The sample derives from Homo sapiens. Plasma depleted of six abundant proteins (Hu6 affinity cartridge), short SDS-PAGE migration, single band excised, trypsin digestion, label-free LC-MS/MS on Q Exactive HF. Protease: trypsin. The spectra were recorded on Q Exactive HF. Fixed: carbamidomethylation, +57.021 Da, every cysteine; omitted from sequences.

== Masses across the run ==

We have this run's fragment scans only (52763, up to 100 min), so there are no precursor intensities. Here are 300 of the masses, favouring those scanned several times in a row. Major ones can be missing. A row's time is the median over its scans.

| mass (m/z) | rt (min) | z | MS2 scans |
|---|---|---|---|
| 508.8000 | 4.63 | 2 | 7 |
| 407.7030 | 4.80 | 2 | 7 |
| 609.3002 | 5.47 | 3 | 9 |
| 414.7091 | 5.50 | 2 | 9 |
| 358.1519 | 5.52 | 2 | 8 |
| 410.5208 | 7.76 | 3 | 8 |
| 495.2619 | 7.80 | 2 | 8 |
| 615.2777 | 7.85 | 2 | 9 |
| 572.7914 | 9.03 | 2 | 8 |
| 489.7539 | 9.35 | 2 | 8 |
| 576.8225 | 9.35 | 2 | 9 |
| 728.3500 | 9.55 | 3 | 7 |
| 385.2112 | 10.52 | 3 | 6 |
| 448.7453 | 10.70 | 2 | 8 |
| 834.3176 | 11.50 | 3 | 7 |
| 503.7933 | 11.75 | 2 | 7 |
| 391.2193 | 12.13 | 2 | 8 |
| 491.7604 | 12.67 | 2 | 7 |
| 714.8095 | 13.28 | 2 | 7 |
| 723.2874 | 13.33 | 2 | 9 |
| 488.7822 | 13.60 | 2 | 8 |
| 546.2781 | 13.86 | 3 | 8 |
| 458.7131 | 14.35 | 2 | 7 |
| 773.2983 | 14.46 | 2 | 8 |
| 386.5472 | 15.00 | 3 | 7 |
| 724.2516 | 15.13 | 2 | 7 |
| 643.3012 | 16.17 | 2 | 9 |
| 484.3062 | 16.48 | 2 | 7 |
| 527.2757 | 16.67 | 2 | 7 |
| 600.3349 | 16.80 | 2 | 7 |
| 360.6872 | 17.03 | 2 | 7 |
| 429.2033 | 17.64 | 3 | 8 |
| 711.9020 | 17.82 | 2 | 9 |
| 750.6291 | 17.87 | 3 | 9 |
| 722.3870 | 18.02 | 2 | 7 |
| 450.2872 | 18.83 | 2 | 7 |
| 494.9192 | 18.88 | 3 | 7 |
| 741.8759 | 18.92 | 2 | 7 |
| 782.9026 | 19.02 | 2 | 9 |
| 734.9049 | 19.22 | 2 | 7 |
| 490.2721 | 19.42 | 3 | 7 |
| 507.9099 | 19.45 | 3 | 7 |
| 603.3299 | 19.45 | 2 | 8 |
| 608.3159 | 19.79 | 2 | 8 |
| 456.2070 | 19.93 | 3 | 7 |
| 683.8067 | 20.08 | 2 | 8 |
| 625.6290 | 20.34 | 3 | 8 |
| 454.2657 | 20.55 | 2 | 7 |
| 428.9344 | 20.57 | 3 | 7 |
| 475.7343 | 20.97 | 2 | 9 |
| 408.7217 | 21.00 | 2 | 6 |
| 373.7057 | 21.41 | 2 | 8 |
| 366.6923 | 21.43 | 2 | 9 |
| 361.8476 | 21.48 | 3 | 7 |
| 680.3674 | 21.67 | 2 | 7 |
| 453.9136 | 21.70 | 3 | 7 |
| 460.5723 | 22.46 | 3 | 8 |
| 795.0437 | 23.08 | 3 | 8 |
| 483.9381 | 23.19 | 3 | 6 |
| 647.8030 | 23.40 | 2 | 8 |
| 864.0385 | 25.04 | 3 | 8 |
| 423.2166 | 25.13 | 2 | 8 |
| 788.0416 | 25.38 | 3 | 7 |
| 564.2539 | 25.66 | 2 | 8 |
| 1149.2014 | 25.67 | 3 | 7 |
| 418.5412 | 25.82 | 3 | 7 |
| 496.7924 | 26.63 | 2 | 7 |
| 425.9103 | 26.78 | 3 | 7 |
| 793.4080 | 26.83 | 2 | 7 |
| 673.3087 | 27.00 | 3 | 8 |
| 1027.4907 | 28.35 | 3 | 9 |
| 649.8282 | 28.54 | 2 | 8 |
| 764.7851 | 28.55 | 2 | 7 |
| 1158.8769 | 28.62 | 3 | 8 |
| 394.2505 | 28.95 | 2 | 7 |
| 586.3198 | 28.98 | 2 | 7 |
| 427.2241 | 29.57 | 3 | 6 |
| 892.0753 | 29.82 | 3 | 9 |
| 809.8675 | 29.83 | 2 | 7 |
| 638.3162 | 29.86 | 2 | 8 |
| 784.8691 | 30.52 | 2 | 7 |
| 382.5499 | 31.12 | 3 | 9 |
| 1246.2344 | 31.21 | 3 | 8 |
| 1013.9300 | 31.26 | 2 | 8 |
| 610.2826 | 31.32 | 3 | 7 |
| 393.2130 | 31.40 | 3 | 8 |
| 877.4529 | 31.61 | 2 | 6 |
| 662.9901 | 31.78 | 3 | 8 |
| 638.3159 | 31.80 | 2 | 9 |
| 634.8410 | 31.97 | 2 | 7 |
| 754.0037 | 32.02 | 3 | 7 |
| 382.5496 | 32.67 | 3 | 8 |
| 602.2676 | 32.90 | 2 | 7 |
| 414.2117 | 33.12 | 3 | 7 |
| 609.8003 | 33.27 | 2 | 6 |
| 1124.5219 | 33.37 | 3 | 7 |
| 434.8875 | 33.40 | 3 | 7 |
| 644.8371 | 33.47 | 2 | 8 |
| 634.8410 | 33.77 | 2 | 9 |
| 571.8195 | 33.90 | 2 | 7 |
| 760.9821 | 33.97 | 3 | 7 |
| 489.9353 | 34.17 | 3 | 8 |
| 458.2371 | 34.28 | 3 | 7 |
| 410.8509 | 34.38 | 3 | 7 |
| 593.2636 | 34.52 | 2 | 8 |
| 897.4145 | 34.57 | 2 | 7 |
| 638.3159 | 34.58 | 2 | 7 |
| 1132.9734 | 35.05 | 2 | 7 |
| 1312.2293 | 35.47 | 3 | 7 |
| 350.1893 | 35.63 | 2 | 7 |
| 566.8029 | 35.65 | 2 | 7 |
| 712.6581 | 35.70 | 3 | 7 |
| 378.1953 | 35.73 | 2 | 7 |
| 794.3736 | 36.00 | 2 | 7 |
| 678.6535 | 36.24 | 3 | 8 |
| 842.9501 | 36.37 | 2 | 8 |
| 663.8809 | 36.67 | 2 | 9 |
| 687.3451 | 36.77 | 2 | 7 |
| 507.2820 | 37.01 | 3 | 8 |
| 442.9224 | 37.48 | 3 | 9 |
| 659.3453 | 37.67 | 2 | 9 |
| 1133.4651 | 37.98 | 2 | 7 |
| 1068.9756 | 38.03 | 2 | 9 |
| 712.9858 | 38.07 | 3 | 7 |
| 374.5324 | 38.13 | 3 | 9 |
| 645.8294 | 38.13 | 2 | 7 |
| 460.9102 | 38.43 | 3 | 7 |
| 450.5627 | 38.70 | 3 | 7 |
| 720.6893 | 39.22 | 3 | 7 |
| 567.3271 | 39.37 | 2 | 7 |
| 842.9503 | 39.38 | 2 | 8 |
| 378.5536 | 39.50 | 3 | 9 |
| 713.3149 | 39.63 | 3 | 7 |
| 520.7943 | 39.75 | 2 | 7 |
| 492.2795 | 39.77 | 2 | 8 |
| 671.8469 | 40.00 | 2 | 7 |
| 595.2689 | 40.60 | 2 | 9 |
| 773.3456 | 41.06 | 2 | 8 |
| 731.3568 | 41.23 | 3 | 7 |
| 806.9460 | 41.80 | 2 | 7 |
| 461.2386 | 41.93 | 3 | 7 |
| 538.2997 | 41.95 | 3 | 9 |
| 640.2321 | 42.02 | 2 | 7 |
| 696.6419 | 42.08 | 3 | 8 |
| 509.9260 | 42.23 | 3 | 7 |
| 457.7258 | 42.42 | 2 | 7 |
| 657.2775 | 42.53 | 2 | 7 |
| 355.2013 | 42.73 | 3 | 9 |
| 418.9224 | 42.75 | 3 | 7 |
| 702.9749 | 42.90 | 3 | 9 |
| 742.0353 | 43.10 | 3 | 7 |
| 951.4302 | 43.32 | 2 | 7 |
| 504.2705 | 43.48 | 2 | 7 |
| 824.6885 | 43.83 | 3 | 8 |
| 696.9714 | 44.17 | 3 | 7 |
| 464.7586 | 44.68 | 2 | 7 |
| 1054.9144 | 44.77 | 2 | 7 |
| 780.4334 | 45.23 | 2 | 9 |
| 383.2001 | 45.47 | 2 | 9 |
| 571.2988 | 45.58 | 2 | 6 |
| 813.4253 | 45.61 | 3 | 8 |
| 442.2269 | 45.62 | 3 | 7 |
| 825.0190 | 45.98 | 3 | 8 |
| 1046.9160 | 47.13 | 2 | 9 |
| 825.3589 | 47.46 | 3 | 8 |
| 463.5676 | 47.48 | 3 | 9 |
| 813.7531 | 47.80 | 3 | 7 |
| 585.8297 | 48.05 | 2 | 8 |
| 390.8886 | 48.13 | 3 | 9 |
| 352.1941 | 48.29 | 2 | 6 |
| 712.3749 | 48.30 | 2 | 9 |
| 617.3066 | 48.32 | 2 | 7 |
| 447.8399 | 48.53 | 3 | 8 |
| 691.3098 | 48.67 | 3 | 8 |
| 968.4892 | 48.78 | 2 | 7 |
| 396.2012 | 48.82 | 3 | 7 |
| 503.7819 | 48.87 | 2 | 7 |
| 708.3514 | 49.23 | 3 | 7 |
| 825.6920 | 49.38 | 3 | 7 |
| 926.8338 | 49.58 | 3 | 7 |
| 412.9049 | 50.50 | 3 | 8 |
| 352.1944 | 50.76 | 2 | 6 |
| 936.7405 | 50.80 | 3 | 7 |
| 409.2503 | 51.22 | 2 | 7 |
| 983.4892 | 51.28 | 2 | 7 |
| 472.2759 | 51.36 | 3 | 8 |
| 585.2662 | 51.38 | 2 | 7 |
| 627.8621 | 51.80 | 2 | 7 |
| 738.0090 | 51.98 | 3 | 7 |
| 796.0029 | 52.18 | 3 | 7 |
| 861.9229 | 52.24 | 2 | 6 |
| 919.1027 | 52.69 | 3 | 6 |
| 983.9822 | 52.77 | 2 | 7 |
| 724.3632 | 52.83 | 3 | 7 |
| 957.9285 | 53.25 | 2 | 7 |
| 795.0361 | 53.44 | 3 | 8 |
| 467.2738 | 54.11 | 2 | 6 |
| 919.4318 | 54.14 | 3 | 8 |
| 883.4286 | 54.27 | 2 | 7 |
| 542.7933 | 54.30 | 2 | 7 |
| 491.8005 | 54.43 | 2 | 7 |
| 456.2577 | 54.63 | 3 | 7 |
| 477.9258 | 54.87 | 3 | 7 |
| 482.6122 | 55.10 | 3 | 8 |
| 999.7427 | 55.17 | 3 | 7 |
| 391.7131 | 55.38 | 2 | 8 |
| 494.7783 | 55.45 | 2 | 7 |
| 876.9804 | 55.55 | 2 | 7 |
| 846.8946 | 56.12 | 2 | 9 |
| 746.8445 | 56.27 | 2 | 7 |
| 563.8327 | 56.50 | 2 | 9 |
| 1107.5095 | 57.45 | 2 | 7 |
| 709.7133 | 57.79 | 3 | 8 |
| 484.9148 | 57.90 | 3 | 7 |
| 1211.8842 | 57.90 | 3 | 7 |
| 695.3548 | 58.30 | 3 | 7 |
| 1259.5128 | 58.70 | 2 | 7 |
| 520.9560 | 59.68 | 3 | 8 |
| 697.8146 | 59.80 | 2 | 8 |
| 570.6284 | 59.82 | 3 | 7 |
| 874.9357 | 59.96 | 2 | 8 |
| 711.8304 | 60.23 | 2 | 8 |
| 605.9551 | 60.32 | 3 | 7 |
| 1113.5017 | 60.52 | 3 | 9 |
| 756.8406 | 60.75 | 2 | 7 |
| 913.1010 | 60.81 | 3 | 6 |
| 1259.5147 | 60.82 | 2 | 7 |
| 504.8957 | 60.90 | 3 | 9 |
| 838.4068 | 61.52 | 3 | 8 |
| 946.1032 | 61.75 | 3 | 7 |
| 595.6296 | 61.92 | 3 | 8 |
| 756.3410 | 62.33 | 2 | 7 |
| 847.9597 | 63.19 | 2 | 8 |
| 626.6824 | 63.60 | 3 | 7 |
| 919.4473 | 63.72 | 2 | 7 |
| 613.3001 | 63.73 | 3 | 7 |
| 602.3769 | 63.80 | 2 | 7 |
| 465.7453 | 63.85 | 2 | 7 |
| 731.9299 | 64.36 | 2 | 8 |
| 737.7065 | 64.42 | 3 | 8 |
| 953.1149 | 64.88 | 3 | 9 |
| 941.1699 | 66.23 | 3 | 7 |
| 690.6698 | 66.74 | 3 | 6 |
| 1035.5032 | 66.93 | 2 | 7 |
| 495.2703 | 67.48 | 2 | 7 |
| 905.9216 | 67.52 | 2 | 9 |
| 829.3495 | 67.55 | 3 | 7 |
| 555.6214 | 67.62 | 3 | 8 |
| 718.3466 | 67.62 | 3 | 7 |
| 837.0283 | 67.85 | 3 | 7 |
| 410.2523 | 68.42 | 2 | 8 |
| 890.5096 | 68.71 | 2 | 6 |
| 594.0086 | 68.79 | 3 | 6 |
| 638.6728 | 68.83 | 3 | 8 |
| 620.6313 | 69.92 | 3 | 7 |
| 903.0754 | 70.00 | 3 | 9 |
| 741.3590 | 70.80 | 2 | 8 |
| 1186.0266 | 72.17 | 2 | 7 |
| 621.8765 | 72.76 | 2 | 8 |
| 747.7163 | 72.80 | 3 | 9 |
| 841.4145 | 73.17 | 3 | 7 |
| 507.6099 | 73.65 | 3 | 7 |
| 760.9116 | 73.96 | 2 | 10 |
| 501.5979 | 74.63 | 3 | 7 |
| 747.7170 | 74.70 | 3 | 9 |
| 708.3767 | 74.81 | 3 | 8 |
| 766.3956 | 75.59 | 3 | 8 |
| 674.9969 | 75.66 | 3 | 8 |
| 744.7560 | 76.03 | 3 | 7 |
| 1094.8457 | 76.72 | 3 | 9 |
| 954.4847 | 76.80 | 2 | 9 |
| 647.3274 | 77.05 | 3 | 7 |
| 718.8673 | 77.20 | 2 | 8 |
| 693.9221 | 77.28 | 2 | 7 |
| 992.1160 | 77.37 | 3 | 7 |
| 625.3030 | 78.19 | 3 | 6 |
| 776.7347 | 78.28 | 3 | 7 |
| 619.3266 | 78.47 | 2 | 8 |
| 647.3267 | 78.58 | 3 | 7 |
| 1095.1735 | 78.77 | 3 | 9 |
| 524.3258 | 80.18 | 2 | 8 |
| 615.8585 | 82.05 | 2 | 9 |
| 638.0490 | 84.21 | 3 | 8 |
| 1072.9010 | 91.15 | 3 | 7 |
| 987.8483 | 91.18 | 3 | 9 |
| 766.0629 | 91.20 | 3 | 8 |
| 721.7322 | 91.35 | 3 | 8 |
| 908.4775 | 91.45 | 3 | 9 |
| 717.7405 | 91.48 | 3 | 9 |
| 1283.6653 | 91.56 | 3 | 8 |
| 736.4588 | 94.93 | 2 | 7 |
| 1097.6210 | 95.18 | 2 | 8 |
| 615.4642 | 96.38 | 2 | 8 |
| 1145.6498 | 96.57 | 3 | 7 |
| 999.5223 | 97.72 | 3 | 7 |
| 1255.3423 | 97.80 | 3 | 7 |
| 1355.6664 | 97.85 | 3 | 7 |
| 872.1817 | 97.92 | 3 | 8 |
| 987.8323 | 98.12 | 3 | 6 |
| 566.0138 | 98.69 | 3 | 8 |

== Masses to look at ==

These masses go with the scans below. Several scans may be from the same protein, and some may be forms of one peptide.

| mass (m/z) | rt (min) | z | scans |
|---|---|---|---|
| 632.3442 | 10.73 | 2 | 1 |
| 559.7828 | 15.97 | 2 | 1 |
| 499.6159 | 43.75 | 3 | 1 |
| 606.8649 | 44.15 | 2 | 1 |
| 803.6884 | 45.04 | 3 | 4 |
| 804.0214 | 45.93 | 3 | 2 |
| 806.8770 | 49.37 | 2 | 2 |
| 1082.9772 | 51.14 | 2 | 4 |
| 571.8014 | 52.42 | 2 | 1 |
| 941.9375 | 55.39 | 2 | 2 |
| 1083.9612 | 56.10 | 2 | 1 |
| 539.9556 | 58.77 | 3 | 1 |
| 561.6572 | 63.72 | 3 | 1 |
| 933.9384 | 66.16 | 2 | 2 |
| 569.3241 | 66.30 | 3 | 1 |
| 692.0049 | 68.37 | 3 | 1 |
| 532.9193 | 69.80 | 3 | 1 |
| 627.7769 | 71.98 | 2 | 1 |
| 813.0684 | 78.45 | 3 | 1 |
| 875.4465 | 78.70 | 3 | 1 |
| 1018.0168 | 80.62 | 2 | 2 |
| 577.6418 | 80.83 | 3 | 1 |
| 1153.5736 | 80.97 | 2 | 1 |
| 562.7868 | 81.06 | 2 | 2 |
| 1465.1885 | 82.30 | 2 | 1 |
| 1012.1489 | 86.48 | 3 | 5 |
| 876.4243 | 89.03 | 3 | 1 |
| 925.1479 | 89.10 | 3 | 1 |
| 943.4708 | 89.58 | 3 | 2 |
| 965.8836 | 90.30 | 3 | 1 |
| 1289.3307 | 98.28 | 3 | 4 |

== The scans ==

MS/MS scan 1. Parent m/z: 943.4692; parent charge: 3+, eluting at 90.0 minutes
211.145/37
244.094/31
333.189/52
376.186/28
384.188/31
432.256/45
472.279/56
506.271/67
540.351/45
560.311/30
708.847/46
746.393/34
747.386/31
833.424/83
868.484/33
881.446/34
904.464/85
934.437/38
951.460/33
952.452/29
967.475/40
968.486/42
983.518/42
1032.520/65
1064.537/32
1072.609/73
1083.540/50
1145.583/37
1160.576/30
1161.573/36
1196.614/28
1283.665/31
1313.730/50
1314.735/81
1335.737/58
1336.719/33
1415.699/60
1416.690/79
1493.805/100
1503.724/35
What each peak is: y3+ 333.19, y4+ 432.26, y5+ 560.31, y6+ 746.39, y7+ 833.42, y8+ 904.46, y9+ 1032.52, y10+ 1161.57, y13+ 1416.69, y13++ 708.85, y14+ 1503.72, b3+ 376.19, b8+ 952.45, b8-H2O+ 934.44
Putative IDs: {"IDFLN[Deamidated]NYALFLSPSAQ[Deamidated]QASWQVSAR": "low", "IDFLNN[Deamidated]YALFLSPSAQ[Deamidated]QASWQVSAR": "low"}
Protein: Apolipoprotein B-100 (APOB, P04114)

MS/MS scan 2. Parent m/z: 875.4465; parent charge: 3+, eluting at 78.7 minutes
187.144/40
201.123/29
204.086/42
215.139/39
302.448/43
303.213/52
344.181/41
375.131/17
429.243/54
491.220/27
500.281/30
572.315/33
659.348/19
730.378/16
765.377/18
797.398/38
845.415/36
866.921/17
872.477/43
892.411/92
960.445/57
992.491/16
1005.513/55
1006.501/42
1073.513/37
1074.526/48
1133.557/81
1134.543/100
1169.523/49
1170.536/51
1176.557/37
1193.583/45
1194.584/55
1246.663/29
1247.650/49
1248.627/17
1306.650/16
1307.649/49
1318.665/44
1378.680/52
What each peak is: y6+ 765.38, y10+ 1194.58, y11+ 1307.65, y12+ 1378.68, b7+ 892.41, b8+ 1005.51, b9+ 1133.56, b10+ 1246.66, b11++ 659.35, y10-H2O+ 1176.56, int. ITE 344.18, int. RITE 500.28
Putative IDs: {"YRITENDIQIALDDAKIN[Deamidated]FNEK": "low", "YRITENDIQIALDDAKINFN[Deamidated]EK": "very low", "YRITENDIQ[Deamidated]IALDDAKINFNEK": "very low"}
Protein: Apolipoprotein B-100 (APOB, P04114), if the peptide is right

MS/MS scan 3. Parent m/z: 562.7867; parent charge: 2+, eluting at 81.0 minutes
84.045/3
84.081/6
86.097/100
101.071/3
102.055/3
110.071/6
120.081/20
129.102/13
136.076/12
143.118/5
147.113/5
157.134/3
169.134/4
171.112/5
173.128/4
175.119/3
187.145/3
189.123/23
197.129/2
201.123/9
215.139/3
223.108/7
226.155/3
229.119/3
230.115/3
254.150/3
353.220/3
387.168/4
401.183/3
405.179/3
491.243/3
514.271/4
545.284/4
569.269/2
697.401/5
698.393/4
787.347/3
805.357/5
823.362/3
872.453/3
What each peak is: y2+ 189.12, b2+ 171.11, b4+ 405.18, b8+ 823.36, b4-H2O+ 387.17, b8-H2O+ 805.36, b9-CH4SO+ 872.45, a2+ 143.12, int. SI-CO 173.13, int. SI 201.12, Imm-L/I 86.10, Imm-F 120.08
Putative IDs: {"AVSM[Oxidation]PSFSILG": "medium"}
Protein: Apolipoprotein B-100 (APOB, P04114), if the peptide is right

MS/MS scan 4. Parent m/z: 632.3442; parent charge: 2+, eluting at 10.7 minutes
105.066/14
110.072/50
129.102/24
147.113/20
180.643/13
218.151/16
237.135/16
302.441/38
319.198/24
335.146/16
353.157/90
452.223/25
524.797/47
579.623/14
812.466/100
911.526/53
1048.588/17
What each peak is: y1+ 147.11, y2+ 218.15, y3+ 319.20, y8+ 812.47, y9+ 911.53, y10+ 1048.59, y10++ 524.80, b3+ 353.16, b4+ 452.22, y1-H2O+ 129.10, b3-H2O+ 335.15, int. HV 237.14, Imm-H 110.07
Putative IDs: {"SQHVGHSVLTAK": "high"}
Protein: Apolipoprotein B-100 (APOB, P04114)

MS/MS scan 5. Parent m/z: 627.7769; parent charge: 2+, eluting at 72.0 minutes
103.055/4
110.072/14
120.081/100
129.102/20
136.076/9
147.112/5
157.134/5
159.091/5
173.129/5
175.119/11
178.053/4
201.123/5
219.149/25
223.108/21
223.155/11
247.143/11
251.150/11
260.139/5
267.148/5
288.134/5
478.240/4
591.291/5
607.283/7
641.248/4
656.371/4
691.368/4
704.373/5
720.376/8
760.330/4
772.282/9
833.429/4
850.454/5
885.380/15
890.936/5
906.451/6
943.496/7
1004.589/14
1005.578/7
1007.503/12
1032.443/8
What each peak is: y2+ 223.11, b6+ 641.25, b7+ 772.28, b8+ 885.38, b9+ 1032.44, Imm-H 110.07, Imm-F 120.08
Putative IDs: {"TEHGSEMLFFG": "medium"}
Protein: Apolipoprotein B-100 (APOB, P04114), if the peptide is right

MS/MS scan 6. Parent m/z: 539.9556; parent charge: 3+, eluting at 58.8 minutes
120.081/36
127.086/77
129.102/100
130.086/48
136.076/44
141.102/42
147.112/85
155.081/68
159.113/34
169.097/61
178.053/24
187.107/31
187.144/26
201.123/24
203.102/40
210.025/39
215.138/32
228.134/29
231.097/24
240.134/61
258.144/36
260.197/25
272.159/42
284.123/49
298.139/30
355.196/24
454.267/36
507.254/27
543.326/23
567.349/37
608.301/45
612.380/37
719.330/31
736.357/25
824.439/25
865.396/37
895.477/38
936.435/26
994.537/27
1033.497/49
What each peak is: y1+ 147.11, y4+ 507.25, y5+ 608.30, y6+ 736.36, y7+ 865.40, y8+ 936.44, y9+ 1033.50, b2+ 187.11, b3+ 258.14, y1-H2O+ 129.10, y1-NH3+ 130.09, y6-NH3+ 719.33, b2-H2O+ 169.10, b3-H2O+ 240.13, b6-H2O+ 567.35, a2+ 159.11, int. SAL 272.16, int. PAE 298.14
Putative IDs: {"VSALLTPAEQTGTW[Oxidation]K": "medium"}
Protein: Apolipoprotein B-100 (APOB, P04114), if the peptide is right

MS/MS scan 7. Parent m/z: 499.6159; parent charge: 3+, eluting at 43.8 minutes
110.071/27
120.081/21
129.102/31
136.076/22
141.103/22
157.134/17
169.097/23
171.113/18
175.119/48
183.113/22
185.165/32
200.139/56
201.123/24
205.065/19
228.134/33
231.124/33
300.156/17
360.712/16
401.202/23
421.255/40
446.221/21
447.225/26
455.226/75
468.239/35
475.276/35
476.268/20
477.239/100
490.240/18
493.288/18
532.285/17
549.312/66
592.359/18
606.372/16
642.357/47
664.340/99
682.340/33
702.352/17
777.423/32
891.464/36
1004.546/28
What each peak is: y1+ 175.12, y3+ 421.26, y4+ 549.31, y5+ 664.34, y6+ 777.42, y7+ 891.46, y8+ 1004.55, b2+ 228.13, b4+ 493.29, b5+ 606.37, b6++ 360.71, y4-NH3+ 532.29, b4-H2O+ 475.28, a2+ 200.14, Imm-H 110.07, Imm-F 120.08
Putative IDs: {"NLKHINIDQFVR": "high"}
Protein: Apolipoprotein B-100 (APOB, P04114)

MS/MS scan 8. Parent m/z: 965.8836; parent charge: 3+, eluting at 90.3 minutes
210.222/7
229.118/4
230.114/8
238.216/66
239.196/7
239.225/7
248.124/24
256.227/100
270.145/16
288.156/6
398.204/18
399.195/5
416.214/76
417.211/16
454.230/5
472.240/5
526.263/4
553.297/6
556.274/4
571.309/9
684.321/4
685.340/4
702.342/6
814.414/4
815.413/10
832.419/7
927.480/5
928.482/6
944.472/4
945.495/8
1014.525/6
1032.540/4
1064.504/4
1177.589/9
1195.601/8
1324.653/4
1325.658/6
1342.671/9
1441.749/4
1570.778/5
What each peak is: none
Putative IDs: unidentified

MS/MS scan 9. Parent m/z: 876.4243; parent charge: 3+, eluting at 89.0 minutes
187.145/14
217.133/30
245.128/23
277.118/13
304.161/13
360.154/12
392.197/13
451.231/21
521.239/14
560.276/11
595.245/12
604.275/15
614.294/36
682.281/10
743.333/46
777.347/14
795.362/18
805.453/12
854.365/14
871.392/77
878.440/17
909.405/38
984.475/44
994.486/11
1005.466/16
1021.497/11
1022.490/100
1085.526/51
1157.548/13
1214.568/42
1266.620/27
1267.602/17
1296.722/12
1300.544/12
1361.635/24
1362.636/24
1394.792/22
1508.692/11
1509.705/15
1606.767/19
What each peak is: y2+ 304.16, y3+ 451.23, y4+ 614.29, y5+ 743.33, y6+ 871.39, y7+ 984.48, y8+ 1085.53, y9+ 1214.57, y10+ 1361.64, y11+ 1508.69, b5+ 595.25, b6+ 682.28, b7+ 795.36, b8+ 909.41, b9+ 1022.49, b10++ 560.28, b11+ 1266.62, y6-NH3+ 854.37, b7-H2O+ 777.35, b9-NH3+ 1005.47, int. PF-CO 217.13, int. PF 245.13, int. FE 277.12, int. PFF 392.20, int. PFFE 521.24, y10+ iso1 1362.64, y11+ iso1 1509.71
Putative IDs: {"N[Deamidated]QDVHSINLPFFETLQEYFER": "low", "NQ[Deamidated]DVHSINLPFFETLQEYFER": "very low"}
Protein: Apolipoprotein B-100 (APOB, P04114)

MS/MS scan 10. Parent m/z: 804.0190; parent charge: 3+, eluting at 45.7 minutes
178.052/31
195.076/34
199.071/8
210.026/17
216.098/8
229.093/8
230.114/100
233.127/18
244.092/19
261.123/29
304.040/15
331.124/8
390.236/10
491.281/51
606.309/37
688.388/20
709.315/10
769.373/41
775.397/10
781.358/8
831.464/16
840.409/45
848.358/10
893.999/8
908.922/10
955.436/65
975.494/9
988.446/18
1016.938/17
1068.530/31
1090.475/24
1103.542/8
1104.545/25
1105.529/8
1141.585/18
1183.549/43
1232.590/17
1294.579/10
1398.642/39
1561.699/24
What each peak is: y3+ 390.24, y4+ 491.28, y5+ 606.31, y6+ 769.37, y7+ 840.41, y8+ 955.44, y9+ 1068.53, y10+ 1183.55, y12+ 1398.64, y13+ 1561.70, y13++ 781.36, y17++ 1016.94, y18++ 1090.48, b2+ 230.11, b7+ 848.36, y11-NH3+ 1294.58, int. SQ 216.10, int. NN 229.09, int. NE 244.09, int. SQD 331.12
Putative IDs: {"TQFNNNEYSQDLDAYN[Deamidated]TKDK isolated at M+1": "fairly high"}
Protein: Apolipoprotein B-100 (APOB, P04114)

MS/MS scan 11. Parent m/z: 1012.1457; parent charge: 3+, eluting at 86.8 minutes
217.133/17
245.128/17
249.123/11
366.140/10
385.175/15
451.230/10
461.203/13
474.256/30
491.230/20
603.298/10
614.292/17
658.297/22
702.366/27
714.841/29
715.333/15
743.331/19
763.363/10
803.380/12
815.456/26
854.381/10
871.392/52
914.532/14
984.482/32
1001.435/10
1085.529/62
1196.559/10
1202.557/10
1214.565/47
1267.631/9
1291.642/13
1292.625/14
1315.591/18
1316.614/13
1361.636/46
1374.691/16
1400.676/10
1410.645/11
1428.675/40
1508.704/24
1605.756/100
What each peak is: y3+ 451.23, y4+ 614.29, y5+ 743.33, y6+ 871.39, y7+ 984.48, y8+ 1085.53, y9+ 1214.57, y10+ 1361.64, y11+ 1508.70, y12+ 1605.76, y12++ 803.38, b8+ 1001.44, b11+ 1315.59, b11++ 658.30, b12+ 1428.68, b12++ 714.84, b13++ 763.36, y9-H2O+ 1196.56, a12+ 1400.68, int. PF-CO 217.13, int. PF 245.13
Putative IDs: {"YDKNQ[Deamidated]DVHSINLPFFETLQEYFER isolated at M+1": "medium", "YDKNQDVHSIN[Deamidated]LPFFETLQEYFER isolated at M+1": "very low"}
Protein: Apolipoprotein B-100 (APOB, P04114)

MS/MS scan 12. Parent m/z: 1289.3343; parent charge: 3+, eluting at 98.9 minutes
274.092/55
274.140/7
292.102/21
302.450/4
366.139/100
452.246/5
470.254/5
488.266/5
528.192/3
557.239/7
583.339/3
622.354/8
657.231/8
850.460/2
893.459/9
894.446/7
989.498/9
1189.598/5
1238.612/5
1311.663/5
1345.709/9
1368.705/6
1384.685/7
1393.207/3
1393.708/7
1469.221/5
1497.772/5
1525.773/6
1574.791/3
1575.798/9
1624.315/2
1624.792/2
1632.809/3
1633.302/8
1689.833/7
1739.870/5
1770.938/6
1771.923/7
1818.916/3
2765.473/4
What each peak is: y5+ 622.35, y7+ 850.46, y13+ 1384.69, y14+ 1497.77, y17+ 1818.92, y24++ 1311.66, y29++ 1575.80, y32++ 1739.87, b3+ 274.14, b5+ 488.27, b15+ 1632.81, y30-NH3++ 1624.32, b5-H2O+ 470.25, b6-H2O+ 583.34
Putative IDs: {"SSVITLNTNAELFNQSDIVAHLLSSSSSVIDALQYK isolated at M+1": "medium", "SSVITLN[Deamidated]TNAELFNQSDIVAHLLSSSSSVIDALQYK": "very low", "SSVITLNTNAELFN[Deamidated]QSDIVAHLLSSSSSVIDALQYK": "very low"}
Protein: Apolipoprotein B-100 (APOB, P04114)

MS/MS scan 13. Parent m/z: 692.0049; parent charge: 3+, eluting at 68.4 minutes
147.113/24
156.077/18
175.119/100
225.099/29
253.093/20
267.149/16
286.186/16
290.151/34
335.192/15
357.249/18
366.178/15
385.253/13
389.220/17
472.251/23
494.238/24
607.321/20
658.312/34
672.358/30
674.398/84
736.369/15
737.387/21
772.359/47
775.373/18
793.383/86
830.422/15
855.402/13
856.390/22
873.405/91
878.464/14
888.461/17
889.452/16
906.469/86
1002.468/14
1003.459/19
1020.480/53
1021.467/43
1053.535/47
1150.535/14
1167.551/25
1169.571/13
What each peak is: y1+ 147.11, y3+ 335.19, y4+ 472.25, y6+ 658.31, y7+ 772.36, y8+ 873.41, y9+ 1020.48, y10+ 1167.55, b2+ 253.09, b3+ 366.18, b4+ 494.24, b5+ 607.32, b6+ 736.37, b7+ 793.38, b8+ 906.47, b9+ 1053.54, y8-H2O+ 855.40, y8-NH3+ 856.39, y9-H2O+ 1002.47, y9-NH3+ 1003.46, b7-H2O+ 775.37, b8-H2O+ 888.46, b8-NH3+ 889.45, a2+ 225.10
Putative IDs: {"N[Deamidated]HLQLEGLFFTNGEHTSK isolated at M+1": "fairly high"}
Protein: Apolipoprotein B-100 (APOB, P04114)

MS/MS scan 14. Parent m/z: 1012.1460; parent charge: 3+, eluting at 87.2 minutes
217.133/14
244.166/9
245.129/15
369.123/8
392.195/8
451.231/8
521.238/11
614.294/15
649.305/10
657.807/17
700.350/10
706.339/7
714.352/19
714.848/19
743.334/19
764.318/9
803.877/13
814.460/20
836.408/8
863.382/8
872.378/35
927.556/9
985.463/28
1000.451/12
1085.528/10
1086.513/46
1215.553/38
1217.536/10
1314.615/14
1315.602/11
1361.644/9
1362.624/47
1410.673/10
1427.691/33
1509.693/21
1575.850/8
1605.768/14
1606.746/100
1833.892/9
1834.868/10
What each peak is: y3+ 451.23, y4+ 614.29, y5+ 743.33, y6+ 872.38, y7+ 985.46, y8+ 1086.51, y9+ 1215.55, y10+ 1362.62, y11+ 1509.69, y12+ 1606.75, y12++ 803.88, b4+ 521.24, b6+ 764.32, b7+ 863.38, b8+ 1000.45, b11+ 1314.62, b11++ 657.81, b12+ 1427.69, b12++ 714.35, b14++ 836.41, b12-NH3+ 1410.67, int. PF-CO 217.13, int. PF 245.13, int. PFF 392.20, b12++ iso1 714.85
Putative IDs: {"YDKNQDVHSINLPFFETLQ[Deamidated]EYFER isolated at M+1": "fairly high"}
Protein: Apolipoprotein B-100 (APOB, P04114)

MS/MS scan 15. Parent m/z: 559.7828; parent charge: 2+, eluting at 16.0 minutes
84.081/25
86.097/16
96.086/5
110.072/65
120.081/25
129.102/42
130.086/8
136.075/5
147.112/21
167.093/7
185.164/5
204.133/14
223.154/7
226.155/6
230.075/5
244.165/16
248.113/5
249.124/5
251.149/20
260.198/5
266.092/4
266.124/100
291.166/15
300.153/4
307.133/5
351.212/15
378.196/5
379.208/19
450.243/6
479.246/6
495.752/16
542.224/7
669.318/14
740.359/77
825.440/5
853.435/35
What each peak is: y1+ 147.11, y2+ 204.13, y3+ 291.17, y4+ 378.20, y5+ 479.25, y6+ 669.32, y7+ 740.36, y8+ 853.44, y9++ 495.75, b3+ 266.12, b4+ 379.21, b5+ 450.24, y1-H2O+ 129.10, y1-NH3+ 130.09, b3-H2O+ 248.11, a4+ 351.21, int. HI-CO 223.15, int. HI 251.15, Imm-K-NH3 84.08, Imm-L/I 86.10, Imm-H 110.07
Putative IDs: {"AGHIAW[Trp->Kynurenin]TSSGK": "fairly high"}
Protein: Apolipoprotein B-100 (APOB, P04114)

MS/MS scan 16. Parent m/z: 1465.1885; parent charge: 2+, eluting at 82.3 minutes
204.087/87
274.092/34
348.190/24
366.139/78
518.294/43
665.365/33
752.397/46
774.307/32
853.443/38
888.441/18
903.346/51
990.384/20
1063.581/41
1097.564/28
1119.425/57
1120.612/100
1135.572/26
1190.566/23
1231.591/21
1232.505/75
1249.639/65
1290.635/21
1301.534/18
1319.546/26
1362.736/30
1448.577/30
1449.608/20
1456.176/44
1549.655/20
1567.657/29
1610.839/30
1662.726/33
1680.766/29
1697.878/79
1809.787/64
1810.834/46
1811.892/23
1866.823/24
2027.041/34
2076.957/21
What each peak is: y3+ 348.19, y5+ 518.29, y6+ 665.37, y7+ 752.40, y8+ 853.44, y10+ 1063.58, y11+ 1120.61, y12+ 1249.64, y13+ 1362.74, y15+ 1610.84, y16+ 1697.88, y19+ 2027.04, y24++ 1290.64, b7+ 774.31, b8+ 903.35, b9+ 990.38, b10+ 1119.43, b11+ 1232.51, b12+ 1319.55, b14+ 1567.66, b15+ 1680.77, b16+ 1809.79, b17+ 1866.82, b19+ 2076.96, b12-H2O+ 1301.53, b14-H2O+ 1549.66, b15-H2O+ 1662.73, p-H2O++ 1456.18
Putative IDs: {"FSDEGTHESQ[Deamidated]ISFTIEGPLTSFGLSNK": "high"}
Protein: Apolipoprotein B-100 (APOB, P04114)

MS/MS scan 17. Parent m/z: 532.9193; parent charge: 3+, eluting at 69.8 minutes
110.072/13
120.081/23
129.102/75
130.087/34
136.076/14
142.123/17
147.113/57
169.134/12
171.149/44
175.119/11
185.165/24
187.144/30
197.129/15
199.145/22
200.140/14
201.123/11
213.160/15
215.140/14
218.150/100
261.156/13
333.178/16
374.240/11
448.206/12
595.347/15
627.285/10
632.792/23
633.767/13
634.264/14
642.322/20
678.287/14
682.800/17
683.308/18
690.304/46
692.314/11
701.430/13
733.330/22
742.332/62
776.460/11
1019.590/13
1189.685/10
What each peak is: y1+ 147.11, y2+ 218.15, y3+ 333.18, y4+ 448.21, y11++ 627.29, y13++ 742.33, b2+ 215.14, y1-H2O+ 129.10, y1-NH3+ 130.09, y2-H2O+ 200.14, y2-NH3+ 201.12, y12-H2O++ 682.80, y13-H2O++ 733.33, b2-H2O+ 197.13, a2+ 187.14, y12-H2O++ iso1 683.31
Putative IDs: {"ITENDIQIALDDAK, carrying a calcium ion in place of two protons (+37.947 Da) at an undetermined site": "fairly high"}
Protein: Apolipoprotein B-100 (APOB, P04114)

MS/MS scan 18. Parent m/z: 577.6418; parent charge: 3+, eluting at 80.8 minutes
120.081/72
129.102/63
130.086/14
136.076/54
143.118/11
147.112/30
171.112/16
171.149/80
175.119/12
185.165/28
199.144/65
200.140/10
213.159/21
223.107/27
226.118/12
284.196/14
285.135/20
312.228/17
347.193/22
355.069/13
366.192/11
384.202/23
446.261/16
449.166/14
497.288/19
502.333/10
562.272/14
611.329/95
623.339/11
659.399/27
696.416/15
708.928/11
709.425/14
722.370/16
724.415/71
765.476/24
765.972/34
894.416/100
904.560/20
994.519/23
What each peak is: y1+ 147.11, y3+ 347.19, y4+ 446.26, y6+ 722.37, y8+ 894.42, b2+ 285.14, b3+ 384.20, b4+ 497.29, b5+ 611.33, b6+ 724.42, y1-H2O+ 129.10, y1-NH3+ 130.09, b3-H2O+ 366.19, a6+ 696.42, int. IG-CO 143.12, int. IG 171.11, int. VI-CO 185.17, int. VI 213.16, int. LIG 284.20, int. GDFE 449.17, Imm-F 120.08
Putative IDs: {"HFVINLIGDFEVAEK": "high"}
Protein: Apolipoprotein B-100 (APOB, P04114)

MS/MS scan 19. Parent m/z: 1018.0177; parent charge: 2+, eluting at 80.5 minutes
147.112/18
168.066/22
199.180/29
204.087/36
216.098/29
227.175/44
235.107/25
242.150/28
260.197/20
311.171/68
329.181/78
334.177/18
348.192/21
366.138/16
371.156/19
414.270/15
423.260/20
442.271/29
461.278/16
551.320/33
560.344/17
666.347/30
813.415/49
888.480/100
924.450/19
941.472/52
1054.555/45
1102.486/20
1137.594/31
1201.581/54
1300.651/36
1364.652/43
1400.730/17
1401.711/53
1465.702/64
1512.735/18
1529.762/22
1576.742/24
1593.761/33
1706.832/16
What each peak is: y1+ 147.11, y2+ 260.20, y3+ 423.26, y4+ 551.32, y5+ 666.35, y6+ 813.42, y7+ 941.47, y8+ 1054.56, y9+ 1201.58, y10+ 1364.65, y11+ 1465.70, y12+ 1593.76, y13+ 1706.83, b3+ 329.18, b4+ 442.27, y7-NH3+ 924.45, y9-CH4SO+ 1137.59, y10-CH4SO+ 1300.65, y11-CH4SO+ 1401.71, y12-CH4SO+ 1529.76, y12-NH3+ 1576.74, b3-H2O+ 311.17, a4+ 414.27, int. SQ 216.10, int. QL 242.15
Putative IDs: {"LSQLQTYM[Oxidation]IQFDQYIK": "high"}
Protein: Apolipoprotein B-100 (APOB, P04114)

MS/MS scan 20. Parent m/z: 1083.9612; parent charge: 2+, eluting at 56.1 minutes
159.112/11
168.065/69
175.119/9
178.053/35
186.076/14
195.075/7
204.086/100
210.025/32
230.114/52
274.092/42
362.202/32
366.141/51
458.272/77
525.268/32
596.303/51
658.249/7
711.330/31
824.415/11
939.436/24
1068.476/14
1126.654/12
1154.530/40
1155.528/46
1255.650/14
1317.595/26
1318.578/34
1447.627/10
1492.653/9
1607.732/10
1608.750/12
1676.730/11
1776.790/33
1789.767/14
What each peak is: y3+ 362.20, y4+ 525.27, y5+ 596.30, y6+ 711.33, y7+ 824.42, y8+ 939.44, y9+ 1068.48, y10+ 1155.53, y11+ 1318.58, y12+ 1447.63, b2+ 230.11
Putative IDs: {"TQFNN[Deamidated]NEYSQ[Deamidated]DLDAYNTK": "very low", "TQFNNN[Deamidated]EYSQ[Deamidated]DLDAYNTK": "very low", "TQFN[Deamidated]NNEYSQ[Deamidated]DLDAYNTK": "very low", "TQFNNNEYSQ[Deamidated]DLDAYNTK isolated at M+1": "very low"}
Protein: Apolipoprotein B-100 (APOB, P04114)

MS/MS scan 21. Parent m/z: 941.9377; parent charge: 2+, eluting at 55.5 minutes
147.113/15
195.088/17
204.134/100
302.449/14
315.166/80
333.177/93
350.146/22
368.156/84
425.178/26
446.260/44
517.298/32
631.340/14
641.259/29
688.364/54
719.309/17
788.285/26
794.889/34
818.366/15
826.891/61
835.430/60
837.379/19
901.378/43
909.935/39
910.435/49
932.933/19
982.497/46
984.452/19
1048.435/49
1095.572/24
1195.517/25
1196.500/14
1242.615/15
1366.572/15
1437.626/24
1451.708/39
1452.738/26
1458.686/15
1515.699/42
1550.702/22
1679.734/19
What each peak is: y1+ 147.11, y2+ 204.13, y3+ 333.18, y4+ 446.26, y5+ 517.30, y6+ 631.34, y7+ 688.36, y8+ 835.43, y9+ 982.50, y10+ 1095.57, y11+ 1242.62, y13+ 1458.69, y14+ 1515.70, y15++ 826.89, b3+ 368.16, b4+ 425.18, b6+ 641.26, b7+ 788.29, b8+ 901.38, b9+ 1048.44, b10+ 1195.52, b12+ 1366.57, b13+ 1437.63, b13++ 719.31, b14+ 1550.70, b15+ 1679.73, y3-H2O+ 315.17, y14-CH4SO+ 1451.71, y15-CH4SO++ 794.89, b3-H2O+ 350.15, b8-CH4SO+ 837.38, p-CH4SO++ 909.94, p-H2O++ 932.93, int. HG 195.09, p-CH4SO++ iso1 910.44
Putative IDs: {"TEHGSEM[Oxidation]LFFGNAIEGK": "high"}
Protein: Apolipoprotein B-100 (APOB, P04114)

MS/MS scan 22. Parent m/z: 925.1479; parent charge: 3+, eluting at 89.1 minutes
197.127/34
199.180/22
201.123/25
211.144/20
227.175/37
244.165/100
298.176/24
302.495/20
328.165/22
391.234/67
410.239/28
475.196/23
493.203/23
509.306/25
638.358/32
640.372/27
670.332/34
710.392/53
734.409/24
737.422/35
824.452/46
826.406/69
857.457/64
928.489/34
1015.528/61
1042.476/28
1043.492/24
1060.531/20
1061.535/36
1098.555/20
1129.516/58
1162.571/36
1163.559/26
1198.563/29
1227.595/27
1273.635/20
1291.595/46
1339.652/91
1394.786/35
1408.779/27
What each peak is: y2+ 244.17, y3+ 391.23, y6+ 710.39, y7+ 857.46, y8+ 928.49, y9+ 1015.53, y10+ 1162.57, y11+ 1291.60, b2+ 201.12, b3+ 298.18, y10-CH4SO+ 1098.56, int. PVVN 410.24, int. PVVNV 509.31
Putative IDs: {"TVPVVNVEVSPFTIEM[Oxidation]SAFGYVFPK": "fairly high"}
Protein: Apolipoprotein B-100 (APOB, P04114)

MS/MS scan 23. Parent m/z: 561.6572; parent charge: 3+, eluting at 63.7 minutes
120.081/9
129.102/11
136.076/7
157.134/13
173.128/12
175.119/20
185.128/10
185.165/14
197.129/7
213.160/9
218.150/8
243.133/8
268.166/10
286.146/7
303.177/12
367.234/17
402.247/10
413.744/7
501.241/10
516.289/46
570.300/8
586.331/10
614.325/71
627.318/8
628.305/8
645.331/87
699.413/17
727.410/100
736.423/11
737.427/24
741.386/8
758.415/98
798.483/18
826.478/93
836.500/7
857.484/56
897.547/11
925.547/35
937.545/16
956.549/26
What each peak is: y1+ 175.12, y2+ 303.18, y3+ 402.25, y4+ 516.29, y5+ 645.33, y6+ 758.42, y7+ 857.48, y8+ 956.55, b4+ 501.24, b5+ 614.33, b6+ 727.41, b7+ 826.48, b7++ 413.74, b8+ 925.55, y5-H2O+ 627.32, y5-NH3+ 628.31, y6-NH3+ 741.39, a5+ 586.33, a6+ 699.41, a7+ 798.48, a8+ 897.55, int. IV-CO 185.17, int. IV 213.16, int. LE 243.13
Putative IDs: {"NRQ[Deamidated]TIIVVLENVQR": "low", "N[Deamidated]RQTIIVVLENVQR": "low"}
Protein: Apolipoprotein B-100 (APOB, P04114)

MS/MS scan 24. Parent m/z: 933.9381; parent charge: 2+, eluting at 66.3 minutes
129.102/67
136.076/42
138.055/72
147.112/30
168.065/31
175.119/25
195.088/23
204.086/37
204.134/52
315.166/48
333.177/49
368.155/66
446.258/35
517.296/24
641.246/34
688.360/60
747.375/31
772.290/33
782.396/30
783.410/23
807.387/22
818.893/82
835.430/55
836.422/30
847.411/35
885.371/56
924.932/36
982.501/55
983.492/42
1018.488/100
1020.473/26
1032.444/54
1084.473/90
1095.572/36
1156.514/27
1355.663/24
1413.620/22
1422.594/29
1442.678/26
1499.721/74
Compared with scan 21, the neutral mass is about 16.00 Da lighter. The peaks in common include scan 21's y2+, y3+, y4+, y5+, y7+, y8+, y9+ and y10+. Moved by the same mass: that scan's b7+ to 772.29, b8+ to 885.37, b9+ to 1032.44, y13+ to 1442.68, y14+ to 1499.72.
What each peak is: y1+ 147.11, y2+ 204.13, y3+ 333.18, y4+ 446.26, y5+ 517.30, y7+ 688.36, y8+ 835.43, y9+ 982.50, y10+ 1095.57, y12+ 1355.66, y13+ 1442.68, y14+ 1499.72, y15++ 818.89, b3+ 368.16, b6+ 641.25, b7+ 772.29, b8+ 885.37, b9+ 1032.44, y1-H2O+ 129.10, y3-H2O+ 315.17, p-H2O++ 924.93, int. HG 195.09
Putative IDs: {"TEHGSEMLFFGNAIEGK": "high"}
Protein: Apolipoprotein B-100 (APOB, P04114)

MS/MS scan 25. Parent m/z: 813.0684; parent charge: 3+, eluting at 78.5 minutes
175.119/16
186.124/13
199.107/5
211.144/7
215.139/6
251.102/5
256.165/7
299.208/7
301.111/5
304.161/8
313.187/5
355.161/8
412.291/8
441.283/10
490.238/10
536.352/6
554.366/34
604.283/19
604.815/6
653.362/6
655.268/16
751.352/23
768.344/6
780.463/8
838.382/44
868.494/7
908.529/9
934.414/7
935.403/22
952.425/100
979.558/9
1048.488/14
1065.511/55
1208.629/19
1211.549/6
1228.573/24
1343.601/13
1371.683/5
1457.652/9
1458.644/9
What each peak is: y1+ 175.12, y2+ 304.16, y3+ 490.24, y4+ 604.28, y5+ 751.35, y6+ 838.38, y7+ 952.43, y8+ 1065.51, y9+ 1228.57, y10+ 1343.60, y11+ 1457.65, b3+ 256.17, b4+ 313.19, b5+ 441.28, b6+ 554.37, b8+ 780.46, b9+ 908.53, b10+ 979.56, b12+ 1208.63, b12++ 604.82, b13+ 1371.68, y7-H2O+ 934.41, y7-NH3+ 935.40, y8-NH3+ 1048.49, y9-NH3+ 1211.55, b6-H2O+ 536.35, int. GK 186.12, int. LP 211.14, int. LGK 299.21, int. PQ[Deamidated]Q 355.16, int. LGKL 412.29, int. PQ[Deamidated]QAND 655.27, y11+ iso1 1458.64
Putative IDs: {"AALGKLPQ[Deamidated]QANDYLNSFNWER isolated at M+1": "fairly high"}
Protein: Apolipoprotein B-100 (APOB, P04114)

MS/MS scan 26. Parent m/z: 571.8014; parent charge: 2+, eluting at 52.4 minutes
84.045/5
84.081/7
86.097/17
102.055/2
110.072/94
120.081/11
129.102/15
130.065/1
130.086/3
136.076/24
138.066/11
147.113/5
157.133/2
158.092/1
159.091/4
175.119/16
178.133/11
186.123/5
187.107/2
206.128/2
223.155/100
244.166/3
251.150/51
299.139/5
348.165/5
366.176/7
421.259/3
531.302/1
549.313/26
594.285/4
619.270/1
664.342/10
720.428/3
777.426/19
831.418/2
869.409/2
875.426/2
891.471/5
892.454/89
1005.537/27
Against scan 7, this peptide measures about 354.24 Da lighter. The peaks in common include that scan's y1+, y3+, y4+, y5+ and y6+.
What each peak is: y1+ 175.12, y3+ 421.26, y4+ 549.31, y5+ 664.34, y6+ 777.43, y7+ 892.45, y8+ 1005.54, b2+ 251.15, b3+ 366.18, b5+ 594.29, b7+ 869.41, y1-NH3+ 158.09, y4-H2O+ 531.30, y7-NH3+ 875.43, b3-H2O+ 348.17, a2+ 223.16, Imm-Q-NH3 84.05, Imm-L/I 86.10, Imm-H 110.07, Imm-F 120.08
Putative IDs: {"HIN[Deamidated]IDQFVR": "high"}
Protein: Apolipoprotein B-100 (APOB, P04114)

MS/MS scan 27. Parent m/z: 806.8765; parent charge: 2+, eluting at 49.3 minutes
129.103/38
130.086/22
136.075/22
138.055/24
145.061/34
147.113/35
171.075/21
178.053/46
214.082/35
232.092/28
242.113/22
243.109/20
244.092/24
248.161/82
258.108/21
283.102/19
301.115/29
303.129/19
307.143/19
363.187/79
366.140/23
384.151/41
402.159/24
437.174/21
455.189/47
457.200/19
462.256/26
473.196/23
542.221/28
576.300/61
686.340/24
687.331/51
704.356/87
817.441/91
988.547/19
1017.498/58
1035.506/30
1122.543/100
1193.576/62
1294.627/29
What each peak is: y1+ 147.11, y2+ 248.16, y3+ 363.19, y4+ 462.26, y5+ 576.30, y6+ 704.36, y7+ 817.44, y8+ 1035.51, y9+ 1122.54, y10+ 1193.58, y11+ 1294.63, b2+ 145.06, b3+ 232.09, y1-H2O+ 129.10, y1-NH3+ 130.09, y6-H2O+ 686.34, y6-NH3+ 687.33, y8-H2O+ 1017.50, b3-H2O+ 214.08, b4-H2O+ 301.12, b5-H2O+ 402.16, b6-H2O+ 473.20, int. QN 243.11
Putative IDs: {"SGSSTASW[Dioxidation]IQNVDTK": "fairly high"}
Protein: Apolipoprotein B-100 (APOB, P04114)

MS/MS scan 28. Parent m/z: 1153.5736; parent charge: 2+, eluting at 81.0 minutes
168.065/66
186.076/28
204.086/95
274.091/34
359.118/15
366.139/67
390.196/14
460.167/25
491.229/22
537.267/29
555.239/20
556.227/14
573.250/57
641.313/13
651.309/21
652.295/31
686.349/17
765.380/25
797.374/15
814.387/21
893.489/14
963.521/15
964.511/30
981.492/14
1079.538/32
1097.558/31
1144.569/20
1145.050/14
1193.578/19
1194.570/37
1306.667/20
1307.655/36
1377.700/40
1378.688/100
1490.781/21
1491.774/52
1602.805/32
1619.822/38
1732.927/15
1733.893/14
What each peak is: y3+ 390.20, y4+ 537.27, y5+ 652.30, y6+ 765.38, y7+ 893.49, y8+ 964.51, y9+ 1079.54, y10+ 1194.57, y11+ 1307.66, y12+ 1378.69, y13+ 1491.77, y14+ 1619.82, y15+ 1732.93, y17++ 981.49, b5+ 573.25, b6+ 686.35, b7+ 814.39, y14-NH3+ 1602.81, b5-H2O+ 555.24, b5-NH3+ 556.23, b7-NH3+ 797.37, p-NH3++ 1144.57, int. END 359.12, int. TEND 460.17
Putative IDs: {"ITENDIQIALDDAKIN[Deamidated]FNEK isolated at M+1": "fairly high"}
Protein: Apolipoprotein B-100 (APOB, P04114)

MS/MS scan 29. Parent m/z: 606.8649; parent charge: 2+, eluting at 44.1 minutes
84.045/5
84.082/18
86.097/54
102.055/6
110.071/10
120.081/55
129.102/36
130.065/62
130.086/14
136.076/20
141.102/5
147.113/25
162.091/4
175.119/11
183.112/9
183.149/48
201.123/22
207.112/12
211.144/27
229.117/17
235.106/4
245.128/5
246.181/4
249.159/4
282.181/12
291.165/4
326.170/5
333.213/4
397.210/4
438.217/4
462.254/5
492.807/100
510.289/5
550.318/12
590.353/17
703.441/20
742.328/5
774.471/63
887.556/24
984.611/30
What each peak is: y1+ 147.11, y2+ 246.18, y3+ 333.21, y4+ 462.25, y5+ 590.35, y6+ 703.44, y7+ 774.47, y8+ 887.56, y9+ 984.61, y9++ 492.81, y10++ 550.32, b2+ 229.12, b3+ 326.17, b5+ 510.29, y1-H2O+ 129.10, y1-NH3+ 130.09, a2+ 201.12, int. PL-CO 183.15, int. PL 211.14, int. PLA 282.18, int. N[Deamidated]PLA 397.21, Imm-E-H2O 84.05, Imm-K-NH3 84.08, Imm-L/I 86.10, Imm-E 102.06
Putative IDs: {"IN[Deamidated]PLALKESVK": "high"}
Protein: Apolipoprotein B-100 (APOB, P04114)

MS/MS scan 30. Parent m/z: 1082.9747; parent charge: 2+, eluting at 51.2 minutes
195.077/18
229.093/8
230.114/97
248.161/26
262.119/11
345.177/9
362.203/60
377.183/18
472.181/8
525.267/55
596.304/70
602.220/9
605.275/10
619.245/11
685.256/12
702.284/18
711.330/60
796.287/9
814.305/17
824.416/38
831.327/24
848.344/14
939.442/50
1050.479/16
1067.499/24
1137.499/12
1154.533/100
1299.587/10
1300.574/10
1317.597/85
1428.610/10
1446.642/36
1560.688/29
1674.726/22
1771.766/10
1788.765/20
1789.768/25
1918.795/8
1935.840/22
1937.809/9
What each peak is: y2+ 248.16, y3+ 362.20, y4+ 525.27, y5+ 596.30, y6+ 711.33, y7+ 824.42, y8+ 939.44, y9+ 1067.50, y10+ 1154.53, y11+ 1317.60, y12+ 1446.64, y13+ 1560.69, y14+ 1674.73, y15+ 1788.77, y16+ 1935.84, b2+ 230.11, b3+ 377.18, b5+ 605.28, y3-NH3+ 345.18, y9-NH3+ 1050.48, y10-NH3+ 1137.50, y11-H2O+ 1299.59, y11-NH3+ 1300.57, y16-NH3+ 1918.80, b6-NH3+ 702.28, b7-NH3+ 831.33, int. NN 229.09, int. FN 262.12, int. NNNE 472.18, y15+ iso1 1789.77
Putative IDs: {"TQFNNNEYSQDLDAYNTK": "high"}
Protein: Apolipoprotein B-100 (APOB, P04114)

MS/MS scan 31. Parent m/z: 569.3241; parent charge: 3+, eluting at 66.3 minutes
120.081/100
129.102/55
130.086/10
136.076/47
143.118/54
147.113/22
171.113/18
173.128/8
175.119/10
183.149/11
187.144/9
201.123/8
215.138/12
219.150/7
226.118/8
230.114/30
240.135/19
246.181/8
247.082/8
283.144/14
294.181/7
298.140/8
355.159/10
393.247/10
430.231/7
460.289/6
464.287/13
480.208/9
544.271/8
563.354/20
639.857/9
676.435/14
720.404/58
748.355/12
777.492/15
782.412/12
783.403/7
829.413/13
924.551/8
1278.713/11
What each peak is: y1+ 147.11, y2+ 246.18, y3+ 393.25, y4+ 464.29, y5+ 563.35, y6+ 676.44, y7+ 777.49, y8+ 924.55, y11+ 1278.71, y11++ 639.86, b2+ 171.11, b7+ 782.41, y1-H2O+ 129.10, y1-NH3+ 130.09, a2+ 143.12, int. TI-CO 187.14, int. TI 215.14, int. PQ 226.12, int. PQE 355.16, Imm-F 120.08
Putative IDs: {"AVEKPQEFTIVAFVK": "high"}
Protein: Apolipoprotein B-100 (APOB, P04114)

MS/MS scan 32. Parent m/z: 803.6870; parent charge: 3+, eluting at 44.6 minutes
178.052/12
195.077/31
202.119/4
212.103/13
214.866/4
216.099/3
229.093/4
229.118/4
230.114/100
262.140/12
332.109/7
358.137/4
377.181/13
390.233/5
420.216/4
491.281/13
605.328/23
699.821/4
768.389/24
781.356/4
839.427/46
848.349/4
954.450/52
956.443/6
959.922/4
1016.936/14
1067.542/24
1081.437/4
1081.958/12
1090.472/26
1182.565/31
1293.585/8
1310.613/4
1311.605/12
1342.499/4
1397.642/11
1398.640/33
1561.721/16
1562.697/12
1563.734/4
Relative to scan 30, this peptide measures about 244.10 Da heavier. Recurring here: that scan's b2+ and b3+. Moved by the same mass: that scan's y9+ to 1311.61 (y11+ here), y10+ to 1398.64 (y12+ here), y11+ to 1561.72 (y13+ here).
What each peak is: y2+ 262.14, y3+ 390.23, y4+ 491.28, y5+ 605.33, y6+ 768.39, y7+ 839.43, y7++ 420.22, y8+ 954.45, y9+ 1067.54, y10+ 1182.57, y11+ 1311.61, y12+ 1398.64, y12++ 699.82, y13+ 1561.72, y13++ 781.36, y16++ 959.92, y17++ 1016.94, y18++ 1090.47, b2+ 230.11, b3+ 377.18, b7+ 848.35, y11-H2O+ 1293.59, y18-NH3++ 1081.96, b2-H2O+ 212.10, a2+ 202.12, int. NT 216.10, int. NN 229.09, int. DL 229.12, int. SQ[Deamidated]D 332.11, int. NNE 358.14
Putative IDs: {"TQFNNNEYSQ[Deamidated]DLDAYNTKDK": "high"}
Protein: Apolipoprotein B-100 (APOB, P04114)

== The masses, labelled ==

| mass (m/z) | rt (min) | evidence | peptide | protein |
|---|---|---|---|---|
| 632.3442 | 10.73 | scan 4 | SQHVGHSVLTAK | APOB |
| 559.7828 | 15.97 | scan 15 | AGHIAW[Trp->Kynurenin]TSSGK | APOB |
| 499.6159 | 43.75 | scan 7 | NLKHINIDQFVR | APOB |
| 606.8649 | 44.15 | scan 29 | IN[Deamidated]PLALKESVK | APOB |
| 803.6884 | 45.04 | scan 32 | TQFNNNEYSQ[Deamidated]DLDAYNTKDK | APOB |
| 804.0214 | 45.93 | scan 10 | TQFNNNEYSQDLDAYN[Deamidated]TKDK isolated at M+1 | APOB |
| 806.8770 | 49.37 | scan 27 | SGSSTASW[Dioxidation]IQNVDTK | APOB |
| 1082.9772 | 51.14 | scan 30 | TQFNNNEYSQDLDAYNTK | APOB |
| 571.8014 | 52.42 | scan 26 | HIN[Deamidated]IDQFVR | APOB |
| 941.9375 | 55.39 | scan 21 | TEHGSEM[Oxidation]LFFGNAIEGK | APOB |
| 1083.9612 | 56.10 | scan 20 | TQFNN[Deamidated]NEYSQ[Deamidated]DLDAYNTK (modification uncertain) | APOB |
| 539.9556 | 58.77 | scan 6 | VSALLTPAEQTGTW[Oxidation]K (uncertain) | APOB, if the peptide is right |
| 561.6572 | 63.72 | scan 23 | NRQ[Deamidated]TIIVVLENVQR (site uncertain) | APOB |
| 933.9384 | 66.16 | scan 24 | TEHGSEMLFFGNAIEGK | APOB |
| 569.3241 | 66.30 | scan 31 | AVEKPQEFTIVAFVK | APOB |
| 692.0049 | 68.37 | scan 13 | N[Deamidated]HLQLEGLFFTNGEHTSK isolated at M+1 | APOB |
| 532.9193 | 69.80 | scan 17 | ITENDIQIALDDAK with a calcium ion in place of two protons (+37.947 Da); the site is not settled | APOB |
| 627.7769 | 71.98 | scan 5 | TEHGSEMLFFG (uncertain) | APOB, if the peptide is right |
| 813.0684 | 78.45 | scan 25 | AALGKLPQ[Deamidated]QANDYLNSFNWER isolated at M+1 | APOB |
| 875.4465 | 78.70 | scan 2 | YRITENDIQIALDDAKIN[Deamidated]FNEK (only a guess) | APOB, if the peptide is right |
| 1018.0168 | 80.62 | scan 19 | LSQLQTYM[Oxidation]IQFDQYIK | APOB |
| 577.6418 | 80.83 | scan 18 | HFVINLIGDFEVAEK | APOB |
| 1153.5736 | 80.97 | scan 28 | ITENDIQIALDDAKIN[Deamidated]FNEK isolated at M+1 | APOB |
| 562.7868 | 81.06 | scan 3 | AVSM[Oxidation]PSFSILG (uncertain) | APOB, if the peptide is right |
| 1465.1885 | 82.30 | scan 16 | FSDEGTHESQ[Deamidated]ISFTIEGPLTSFGLSNK | APOB |
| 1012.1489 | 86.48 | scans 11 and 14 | YDKNQDVHSINLPFFETLQ[Deamidated]EYFER isolated at M+1 | APOB |
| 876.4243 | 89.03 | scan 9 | N[Deamidated]QDVHSINLPFFETLQEYFER (site uncertain) | APOB |
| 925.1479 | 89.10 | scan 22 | TVPVVNVEVSPFTIEM[Oxidation]SAFGYVFPK | APOB |
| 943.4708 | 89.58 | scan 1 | IDFLN[Deamidated]NYALFLSPSAQ[Deamidated]QASWQVSAR (site uncertain) | APOB |
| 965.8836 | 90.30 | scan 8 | not assigned | - |
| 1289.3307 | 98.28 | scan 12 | SSVITLNTNAELFNQSDIVAHLLSSSSSVIDALQYK isolated at M+1 (uncertain) | APOB |

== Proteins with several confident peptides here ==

- Scans 1, 4, 7, 9, 10, 11, 12, 13, 14, 15, 16, 17, 18, 19, 20, 21, 22, 23, 24, 25, 26, 27, 28, 29, 30, 31 and 32: 23 peptides of Apolipoprotein B-100 (APOB, P04114). These scans cover residues 1985-2004, 2045-2109, 2113-2133, 2151-2186, 2241-2255, 2319-2333, 2819-2829, 2837-2853, 2916-2926, 2936-2962, 2994-3005, 3068-3092, 3252-3276, 3345-3380 and 3569-3586 of its 4563 residues. Scans 2, 3, 5 and 6 may belong here too.